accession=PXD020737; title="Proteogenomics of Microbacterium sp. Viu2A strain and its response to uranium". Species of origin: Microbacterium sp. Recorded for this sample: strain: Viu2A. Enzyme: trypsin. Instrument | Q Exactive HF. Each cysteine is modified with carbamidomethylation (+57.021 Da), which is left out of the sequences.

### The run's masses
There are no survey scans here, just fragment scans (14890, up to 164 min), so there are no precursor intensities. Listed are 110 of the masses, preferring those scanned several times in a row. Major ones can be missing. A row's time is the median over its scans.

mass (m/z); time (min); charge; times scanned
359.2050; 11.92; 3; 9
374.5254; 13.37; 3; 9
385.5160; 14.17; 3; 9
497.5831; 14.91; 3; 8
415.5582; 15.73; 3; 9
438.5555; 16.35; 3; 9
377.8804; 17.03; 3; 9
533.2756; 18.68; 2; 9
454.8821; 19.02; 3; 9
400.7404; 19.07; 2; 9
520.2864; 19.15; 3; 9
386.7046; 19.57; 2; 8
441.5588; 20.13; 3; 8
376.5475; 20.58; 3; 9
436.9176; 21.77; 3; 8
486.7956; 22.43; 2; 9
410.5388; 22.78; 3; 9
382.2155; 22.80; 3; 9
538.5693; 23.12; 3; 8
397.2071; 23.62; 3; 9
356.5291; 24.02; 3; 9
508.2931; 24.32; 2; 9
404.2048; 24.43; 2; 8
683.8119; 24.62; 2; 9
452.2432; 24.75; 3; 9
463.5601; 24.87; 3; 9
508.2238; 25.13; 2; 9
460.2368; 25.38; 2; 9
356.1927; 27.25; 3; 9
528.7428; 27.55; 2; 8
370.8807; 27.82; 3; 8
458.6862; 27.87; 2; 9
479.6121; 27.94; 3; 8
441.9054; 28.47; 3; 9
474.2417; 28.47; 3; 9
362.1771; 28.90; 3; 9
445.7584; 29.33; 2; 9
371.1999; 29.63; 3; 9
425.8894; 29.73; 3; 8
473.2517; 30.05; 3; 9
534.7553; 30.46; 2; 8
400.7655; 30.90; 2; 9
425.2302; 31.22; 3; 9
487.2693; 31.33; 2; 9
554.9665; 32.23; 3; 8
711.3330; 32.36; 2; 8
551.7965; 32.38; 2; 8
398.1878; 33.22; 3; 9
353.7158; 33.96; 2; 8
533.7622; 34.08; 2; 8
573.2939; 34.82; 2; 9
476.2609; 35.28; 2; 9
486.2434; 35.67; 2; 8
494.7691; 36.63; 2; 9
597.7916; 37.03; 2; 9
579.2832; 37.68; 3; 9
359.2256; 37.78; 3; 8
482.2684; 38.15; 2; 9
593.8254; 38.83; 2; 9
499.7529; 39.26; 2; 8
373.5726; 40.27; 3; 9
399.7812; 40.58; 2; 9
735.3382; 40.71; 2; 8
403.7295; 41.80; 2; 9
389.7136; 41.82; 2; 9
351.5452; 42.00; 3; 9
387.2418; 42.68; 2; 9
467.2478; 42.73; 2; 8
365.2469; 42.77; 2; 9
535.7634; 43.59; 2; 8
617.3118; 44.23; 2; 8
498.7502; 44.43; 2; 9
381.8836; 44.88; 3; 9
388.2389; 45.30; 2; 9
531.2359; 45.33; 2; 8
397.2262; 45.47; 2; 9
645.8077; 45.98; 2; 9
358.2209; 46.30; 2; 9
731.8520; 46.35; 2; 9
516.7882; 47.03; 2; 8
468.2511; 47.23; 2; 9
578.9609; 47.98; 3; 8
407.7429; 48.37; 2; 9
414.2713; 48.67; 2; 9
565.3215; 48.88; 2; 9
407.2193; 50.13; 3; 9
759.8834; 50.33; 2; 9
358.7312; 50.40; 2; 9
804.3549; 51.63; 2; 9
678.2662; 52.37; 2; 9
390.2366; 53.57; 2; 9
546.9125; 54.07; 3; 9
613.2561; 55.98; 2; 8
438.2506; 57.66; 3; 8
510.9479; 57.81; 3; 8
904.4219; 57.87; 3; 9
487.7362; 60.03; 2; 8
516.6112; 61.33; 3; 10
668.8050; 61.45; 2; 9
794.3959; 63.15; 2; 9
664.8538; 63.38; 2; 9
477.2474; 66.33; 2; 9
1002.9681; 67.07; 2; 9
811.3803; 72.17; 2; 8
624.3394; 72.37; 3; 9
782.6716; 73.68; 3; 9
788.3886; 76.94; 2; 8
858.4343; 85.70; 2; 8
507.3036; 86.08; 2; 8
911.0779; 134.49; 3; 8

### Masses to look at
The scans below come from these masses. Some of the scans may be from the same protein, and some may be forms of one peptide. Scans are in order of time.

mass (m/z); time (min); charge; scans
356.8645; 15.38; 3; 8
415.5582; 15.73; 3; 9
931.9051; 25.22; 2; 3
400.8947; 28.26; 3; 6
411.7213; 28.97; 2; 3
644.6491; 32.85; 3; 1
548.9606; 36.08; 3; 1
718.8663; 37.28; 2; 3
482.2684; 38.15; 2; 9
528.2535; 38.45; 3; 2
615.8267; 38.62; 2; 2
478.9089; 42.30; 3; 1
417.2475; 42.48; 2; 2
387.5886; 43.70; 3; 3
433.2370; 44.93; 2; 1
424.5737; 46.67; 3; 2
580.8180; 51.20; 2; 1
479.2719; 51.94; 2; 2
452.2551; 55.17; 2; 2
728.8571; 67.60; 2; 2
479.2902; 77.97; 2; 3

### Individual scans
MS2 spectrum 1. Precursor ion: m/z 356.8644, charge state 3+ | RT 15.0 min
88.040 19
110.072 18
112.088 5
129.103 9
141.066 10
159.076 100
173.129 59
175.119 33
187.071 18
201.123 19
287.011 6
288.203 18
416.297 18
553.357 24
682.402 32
Identified fragments:
159.08	a2
173.13	TV-CO internal
175.12	y1
682.40	y5
553.36	y4
201.12	TV internal
88.04	a1
416.30	y3
110.07	imm(H)
288.20	y2
187.07	b2
112.09	imm(R-NH3)
Candidates, best first:
* DATVEHKLR [99%]

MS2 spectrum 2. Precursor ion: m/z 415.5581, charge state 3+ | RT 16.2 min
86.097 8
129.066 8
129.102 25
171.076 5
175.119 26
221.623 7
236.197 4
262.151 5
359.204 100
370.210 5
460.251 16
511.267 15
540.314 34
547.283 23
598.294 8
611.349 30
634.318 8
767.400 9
Identified fragments:
359.20	y3
540.31	b6
611.35	b7
175.12	y1
547.28	y5
460.25	y4
767.40	b9-H2O
86.10	imm(L/I)
634.32	y6
129.07	GA internal
221.62	y4-H2O(2+)
262.15	y2
370.21	b4
Candidates, best first:
* KPGSIGASSTPSR [99%]

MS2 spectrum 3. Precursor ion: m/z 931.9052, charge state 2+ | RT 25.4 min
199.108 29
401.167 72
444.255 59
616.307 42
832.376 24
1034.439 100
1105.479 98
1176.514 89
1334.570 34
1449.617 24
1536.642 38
Identified fragments:
1034.44	y10
1105.48	y11
1176.51	y12
401.17	PTSD internal
444.26	y4
616.31	y6
1536.64	y16
1334.57	y14
199.11	PT internal
1449.62	y15
832.38	y8
Candidates, best first:
* GAPTSDGTAASDTDGDTPAR [90%]

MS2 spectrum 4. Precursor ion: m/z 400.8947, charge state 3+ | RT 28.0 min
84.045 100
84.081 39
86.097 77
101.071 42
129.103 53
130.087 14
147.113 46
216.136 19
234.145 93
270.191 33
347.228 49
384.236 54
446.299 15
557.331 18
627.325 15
Identified fragments:
84.05	imm(Q-NH3)
234.15	y2
86.10	imm(L/I)
384.24	b3
129.10	y1-H2O
347.23	y3
147.11	y1
101.07	imm(Q)
84.08	imm(K-NH3)
270.19	b2
216.14	y2-H2O
557.33	y5-NH3
627.33	b5
446.30	y4
130.09	y1-NH3
Candidates, best first:
* RLNQDQVLSK [99%]

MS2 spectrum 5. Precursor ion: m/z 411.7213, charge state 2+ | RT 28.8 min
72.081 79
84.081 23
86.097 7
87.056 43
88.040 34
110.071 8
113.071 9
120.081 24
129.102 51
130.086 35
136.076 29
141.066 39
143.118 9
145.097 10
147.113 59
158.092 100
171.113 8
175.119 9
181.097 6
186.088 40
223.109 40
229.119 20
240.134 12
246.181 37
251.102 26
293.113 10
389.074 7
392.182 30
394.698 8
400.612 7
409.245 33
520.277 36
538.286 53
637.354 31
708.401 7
Identified fragments:
158.09	a2
72.08	imm(V)
147.11	y1
538.29	y4
129.10	y1-H2O
87.06	a1
186.09	b2
246.18	y2
520.28	y4-H2O
130.09	y1-NH3
409.25	y3
637.35	y5
392.18	VEY internal
136.08	imm(Y)
84.08	imm(K-NH3)
229.12	VE internal
293.11	EY internal
143.12	AV-CO internal
171.11	AV internal
Candidates, best first:
* NAVEYVK [99%]

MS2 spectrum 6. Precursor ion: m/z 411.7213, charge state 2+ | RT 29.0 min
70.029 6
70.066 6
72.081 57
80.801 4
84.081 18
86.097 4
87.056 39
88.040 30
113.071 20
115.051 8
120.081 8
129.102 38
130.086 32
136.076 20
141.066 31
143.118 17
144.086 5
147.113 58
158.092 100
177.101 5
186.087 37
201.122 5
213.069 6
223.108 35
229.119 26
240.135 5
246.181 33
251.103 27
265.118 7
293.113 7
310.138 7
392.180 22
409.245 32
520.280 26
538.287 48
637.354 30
The same precursor as scan 5 and at about the same time. Recurring here: that scan's b2, y1, y2, y3, y4 and y5.
Identified fragments:
158.09	a2
147.11	y1
72.08	imm(V)
538.29	y4
87.06	a1
129.10	y1-H2O
186.09	b2
246.18	y2
409.25	y3
130.09	y1-NH3
637.35	y5
520.28	y4-H2O
229.12	VE internal
392.18	VEY internal
136.08	imm(Y)
84.08	imm(K-NH3)
293.11	EY internal
265.12	EY-CO internal
201.12	VE-CO internal
Candidates, best first:
* NAVEYVK [99%]

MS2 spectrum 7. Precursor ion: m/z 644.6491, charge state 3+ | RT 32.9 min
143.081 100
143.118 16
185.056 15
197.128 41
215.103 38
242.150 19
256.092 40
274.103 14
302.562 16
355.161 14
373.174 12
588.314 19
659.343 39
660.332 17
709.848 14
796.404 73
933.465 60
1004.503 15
Identified fragments:
143.08	b2
796.40	y8
933.47	y9
256.09	DSA-H2O internal
659.34	y7
215.10	VD internal
588.31	y6
242.15	b3
1004.50	y10
274.10	DSA internal
373.17	AVDS internal
Candidates, best first:
* AAVDSAVDGAAAHHAGTTGPR [90%]

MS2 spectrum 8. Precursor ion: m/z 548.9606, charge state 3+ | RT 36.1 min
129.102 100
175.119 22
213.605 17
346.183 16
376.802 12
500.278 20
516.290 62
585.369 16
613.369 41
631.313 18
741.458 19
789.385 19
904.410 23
Identified fragments:
516.29	y5
613.37	b5
904.41	y9
175.12	y1
500.28	b4
789.39	y8
741.46	b6
631.31	y6
346.18	y3
585.37	a5
Candidates, best first:
* RIETLKDGTDAVGNR [99%]

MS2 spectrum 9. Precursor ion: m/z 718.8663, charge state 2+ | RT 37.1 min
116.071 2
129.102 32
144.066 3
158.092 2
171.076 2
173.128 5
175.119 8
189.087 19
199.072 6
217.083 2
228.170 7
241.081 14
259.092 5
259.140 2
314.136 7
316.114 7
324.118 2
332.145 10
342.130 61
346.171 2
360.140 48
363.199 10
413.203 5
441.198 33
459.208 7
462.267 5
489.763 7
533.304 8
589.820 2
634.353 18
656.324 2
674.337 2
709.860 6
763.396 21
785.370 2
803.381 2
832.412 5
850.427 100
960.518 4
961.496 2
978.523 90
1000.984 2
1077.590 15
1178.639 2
Identified fragments:
342.13	b3-H2O
360.14	b3
1077.59	y10
241.08	b2-H2O
332.15	a3
363.20	y3
175.12	y1
533.30	y5
709.86	p-H2O(2+)
259.09	b2
462.27	y4
144.07	b1
589.82	y11(2+)
259.14	y2-NH3
1178.64	y11
346.17	y3-NH3
158.09	y1-NH3
116.07	a1
Candidates, best first:
* [Acetyl]-TDTLKSESAVSTR [99%]

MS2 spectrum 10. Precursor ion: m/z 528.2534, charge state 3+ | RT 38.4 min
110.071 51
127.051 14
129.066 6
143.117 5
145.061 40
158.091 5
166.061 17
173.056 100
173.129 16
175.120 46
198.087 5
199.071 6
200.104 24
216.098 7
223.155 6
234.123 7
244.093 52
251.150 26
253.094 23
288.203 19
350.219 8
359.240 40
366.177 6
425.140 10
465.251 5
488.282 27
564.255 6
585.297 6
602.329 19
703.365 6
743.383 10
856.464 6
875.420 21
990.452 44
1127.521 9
Identified fragments:
173.06	b2
244.09	b3
110.07	imm(H)
175.12	y1
990.45	y9
359.24	y3
145.06	a2
488.28	y4
251.15	IH internal
253.09	HD internal
875.42	y8
602.33	y5
288.20	y2
425.14	HDGD internal
1127.52	y10
350.22	VIH internal
216.10	a3
366.18	IHD internal
703.37	y6
223.16	IH-CO internal
129.07	GA internal
585.30	y5-NH3
564.26	y10(2+)
158.09	y1-NH3
Candidates, best first:
* DGAVIHDGDTNEAIR [99%]

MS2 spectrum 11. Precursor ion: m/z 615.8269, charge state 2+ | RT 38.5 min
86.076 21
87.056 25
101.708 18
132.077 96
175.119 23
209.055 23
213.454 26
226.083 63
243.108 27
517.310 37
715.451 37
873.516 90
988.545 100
Identified fragments:
988.55	y10
873.52	y9
226.08	b2-NH3
715.45	y7
517.31	y5
243.11	b2
87.06	a1
175.12	y1
Candidates, best first:
* NQDGTVVATAVR [90%]

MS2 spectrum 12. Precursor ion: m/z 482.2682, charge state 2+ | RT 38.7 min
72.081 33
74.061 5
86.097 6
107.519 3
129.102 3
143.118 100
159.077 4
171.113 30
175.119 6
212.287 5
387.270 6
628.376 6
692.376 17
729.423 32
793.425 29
Identified fragments:
143.12	a2
72.08	imm(V)
729.42	y7-CH4SO
171.11	b2
793.43	y7
692.38	y6
175.12	y1
387.27	y3
628.38	y6-CH4SO
86.10	imm(L/I)
74.06	imm(T)
159.08	TG internal
Candidates, best first:
* AVTGTM[Oxidation]LVR [99%]

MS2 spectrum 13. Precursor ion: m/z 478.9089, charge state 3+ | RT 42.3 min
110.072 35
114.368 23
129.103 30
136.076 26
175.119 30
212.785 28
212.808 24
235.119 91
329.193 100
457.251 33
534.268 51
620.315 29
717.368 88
Identified fragments:
329.19	y3
235.12	b2
717.37	y6
534.27	b5
110.07	imm(H)
457.25	y4
175.12	y1
620.32	y5
136.08	imm(Y)
Candidates, best first:
* HPGLEPSPYQPGR [99%]

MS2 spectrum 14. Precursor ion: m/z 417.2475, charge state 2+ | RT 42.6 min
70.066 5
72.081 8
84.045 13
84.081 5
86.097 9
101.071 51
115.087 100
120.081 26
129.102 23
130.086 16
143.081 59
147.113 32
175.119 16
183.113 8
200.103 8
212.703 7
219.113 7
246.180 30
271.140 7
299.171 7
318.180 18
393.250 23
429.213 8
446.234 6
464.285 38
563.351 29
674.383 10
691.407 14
Identified fragments:
115.09	a2
143.08	b2
101.07	imm(Q)
464.29	y4
147.11	y1
246.18	y2
563.35	y5
120.08	imm(F)
393.25	y3
129.10	y1-H2O
318.18	VAF internal
130.09	y1-NH3
691.41	y6
84.05	imm(Q-NH3)
674.38	y6-NH3
200.10	AQ internal
72.08	imm(V)
271.14	b3
219.11	AF internal
299.17	AQV internal
84.08	imm(K-NH3)
Candidates, best first:
* AAQVAFVK [99%]

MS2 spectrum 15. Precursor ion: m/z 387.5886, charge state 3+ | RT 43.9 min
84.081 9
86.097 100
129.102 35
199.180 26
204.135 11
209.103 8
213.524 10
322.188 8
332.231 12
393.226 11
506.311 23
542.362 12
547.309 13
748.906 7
Identified fragments:
86.10	imm(L/I)
129.10	y1-H2O
506.31	b5
332.23	y3
542.36	y5
204.14	y2
393.23	b4
84.08	imm(K-NH3)
322.19	b3
209.10	AH internal
Candidates, best first:
* IAHAILPIKGK [99%]

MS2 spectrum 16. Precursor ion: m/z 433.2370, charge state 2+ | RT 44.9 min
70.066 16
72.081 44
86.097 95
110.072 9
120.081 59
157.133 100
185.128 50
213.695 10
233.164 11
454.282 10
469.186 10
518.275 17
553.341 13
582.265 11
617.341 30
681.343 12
Identified fragments:
157.13	a2
86.10	imm(L/I)
185.13	b2
72.08	imm(V)
617.34	y5-CH4SO
518.28	y4-CH4SO
681.34	y5
582.27	y4
469.19	y3
Candidates, best first:
* AIVLM[Oxidation]M[Oxidation]R [99%]

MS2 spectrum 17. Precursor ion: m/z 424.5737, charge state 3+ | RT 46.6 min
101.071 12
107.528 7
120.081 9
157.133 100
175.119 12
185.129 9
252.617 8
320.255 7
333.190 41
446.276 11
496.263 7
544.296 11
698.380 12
Identified fragments:
157.13	a2
333.19	y3
698.38	b6
175.12	y1
101.07	imm(Q)
544.30	y9(2+)
446.28	y4
185.13	b2
Candidates, best first:
* ALERVEQITGR [99%]

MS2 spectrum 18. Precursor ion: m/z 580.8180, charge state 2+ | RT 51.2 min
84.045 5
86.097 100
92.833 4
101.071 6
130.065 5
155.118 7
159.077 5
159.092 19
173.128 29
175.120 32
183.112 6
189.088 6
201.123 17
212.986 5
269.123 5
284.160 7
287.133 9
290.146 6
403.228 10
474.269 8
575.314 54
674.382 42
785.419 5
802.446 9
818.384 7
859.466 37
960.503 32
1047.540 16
Identified fragments:
86.10	imm(L/I)
575.31	y5
674.38	y6
859.47	y8
175.12	y1
960.50	y9
173.13	a2
201.12	b2
1047.54	y10
403.23	y3
287.13	TGQ internal
802.45	y7
474.27	y4
284.16	b3-H2O
189.09	ST internal
183.11	b2-H2O
290.15	y2
101.07	imm(Q)
269.12	TGQ-H2O internal
159.08	TG internal
785.42	y7-NH3
84.05	imm(Q-NH3)
Candidates, best first:
* LSTGQVTALDR [99%]

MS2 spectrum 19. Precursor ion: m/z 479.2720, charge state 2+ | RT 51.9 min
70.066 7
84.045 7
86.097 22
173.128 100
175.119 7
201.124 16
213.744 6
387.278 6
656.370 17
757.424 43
Identified fragments:
173.13	a2
757.42	y7
86.10	imm(L/I)
656.37	y6
201.12	b2
70.07	imm(P)
175.12	y1
387.28	y3
Candidates, best first:
* SITGPDIVR [99%]

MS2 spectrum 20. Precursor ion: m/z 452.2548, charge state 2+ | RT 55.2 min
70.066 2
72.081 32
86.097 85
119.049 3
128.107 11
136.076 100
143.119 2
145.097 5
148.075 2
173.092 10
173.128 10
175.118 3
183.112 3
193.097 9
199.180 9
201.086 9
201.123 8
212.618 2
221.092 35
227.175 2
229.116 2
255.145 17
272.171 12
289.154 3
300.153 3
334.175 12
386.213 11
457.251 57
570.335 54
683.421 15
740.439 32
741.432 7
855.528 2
Identified fragments:
136.08	imm(Y)
86.10	imm(L/I)
457.25	y4
570.34	y5
221.09	b2
740.44	y7
255.15	y2-NH3
683.42	y6
334.18	b3
272.17	y2
386.21	y3
199.18	LL-CO internal
193.10	a2
175.12	y1
70.07	imm(P)
227.18	LL internal
Candidates, best first:
* YGLLANPR [99%]

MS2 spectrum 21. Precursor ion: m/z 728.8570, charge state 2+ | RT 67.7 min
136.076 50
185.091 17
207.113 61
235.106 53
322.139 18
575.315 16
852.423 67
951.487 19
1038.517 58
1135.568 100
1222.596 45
Identified fragments:
1135.57	y10
852.42	y7
207.11	a2
1038.52	y9
235.11	b2
136.08	imm(Y)
1222.60	y11
951.49	y8
322.14	b3
185.09	SP internal
575.32	y5
Candidates, best first:
* AYSPSVNYSALER [99%]

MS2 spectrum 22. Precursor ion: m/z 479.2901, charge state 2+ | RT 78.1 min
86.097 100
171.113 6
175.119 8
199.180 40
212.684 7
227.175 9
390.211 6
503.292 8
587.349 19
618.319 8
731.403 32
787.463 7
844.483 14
Identified fragments:
86.10	imm(L/I)
199.18	a2
731.40	y7
844.48	y8
227.18	b2
503.29	y5
618.32	y6
175.12	y1
390.21	y4
Candidates, best first:
* LILDIAGSR [99%]

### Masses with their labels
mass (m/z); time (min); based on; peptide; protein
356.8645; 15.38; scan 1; DATVEHKLR; tig
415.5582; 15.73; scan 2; KPGSIGASSTPSR; rplC
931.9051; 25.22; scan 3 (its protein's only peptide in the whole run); GAPTSDGTAASDTDGDTPAR; Uncharacterized protein (A0A4Y4B831) (rests on one peptide)
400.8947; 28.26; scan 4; RLNQDQVLSK; rpmI
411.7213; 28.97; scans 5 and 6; NAVEYVK; sdhA
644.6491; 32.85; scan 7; AAVDSAVDGAAAHHAGTTGPR; Dihydrolipoamide acetyltransferase component of pyruvate dehydrogenase complex (A0AAD3ZYM6)
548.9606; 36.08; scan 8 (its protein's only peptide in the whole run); RIETLKDGTDAVGNR; recA (rests on one peptide)
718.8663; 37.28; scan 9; [Acetyl]-TDTLKSESAVSTR; Sugar ABC transporter permease (A0A4Y4B4E5)
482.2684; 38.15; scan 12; AVTGTM[Oxidation]LVR; argG
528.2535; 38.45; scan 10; DGAVIHDGDTNEAIR; ABC transporter ATP-binding protein (A0AAJ5SHY4)
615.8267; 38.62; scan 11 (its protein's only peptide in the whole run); NQDGTVVATAVR; MaoC family dehydratase (A0AAJ5VEA8) (rests on one peptide)
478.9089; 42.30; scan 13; HPGLEPSPYQPGR; lgt
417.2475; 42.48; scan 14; AAQVAFVK; NAD(P)-dependent oxidoreductase (A0A4Y4B7C3)
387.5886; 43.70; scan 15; IAHAILPIKGK; Glycerol transporter (A0A4Y3QJ92)
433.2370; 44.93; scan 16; AIVLM[Oxidation]M[Oxidation]R; Cytochrome bc1 complex Rieske iron-sulfur subunit (A0AAD3X840)
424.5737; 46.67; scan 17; ALERVEQITGR; galE
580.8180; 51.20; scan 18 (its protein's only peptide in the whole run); LSTGQVTALDR; FHA domain-containing protein (A0AAD3X291) (rests on one peptide)
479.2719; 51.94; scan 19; SITGPDIVR; ABC transporter ATP-binding protein (A0AAJ5SHY4)
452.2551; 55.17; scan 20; YGLLANPR; argG
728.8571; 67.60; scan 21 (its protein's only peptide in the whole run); AYSPSVNYSALER; DUF3073 domain-containing protein (A0ACD4BAL3) (rests on one peptide)
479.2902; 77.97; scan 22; LILDIAGSR; DNA-binding protein (A0ACD4B6Q7)

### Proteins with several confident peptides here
- Scans 10 and 19: 2 peptides of ABC transporter ATP-binding protein (PWF71_10755, A0AAJ5SHY4, Microbacterium maritypicum). These scans cover residues 2-10 and 226-240 of its 403 residues.
- Scans 12 and 20: 2 peptides of Argininosuccinate synthase (argG, A0ACD4B6H0, Microbacterium maritypicum). These scans cover residues 108-116 and 143-150 of its 481 residues.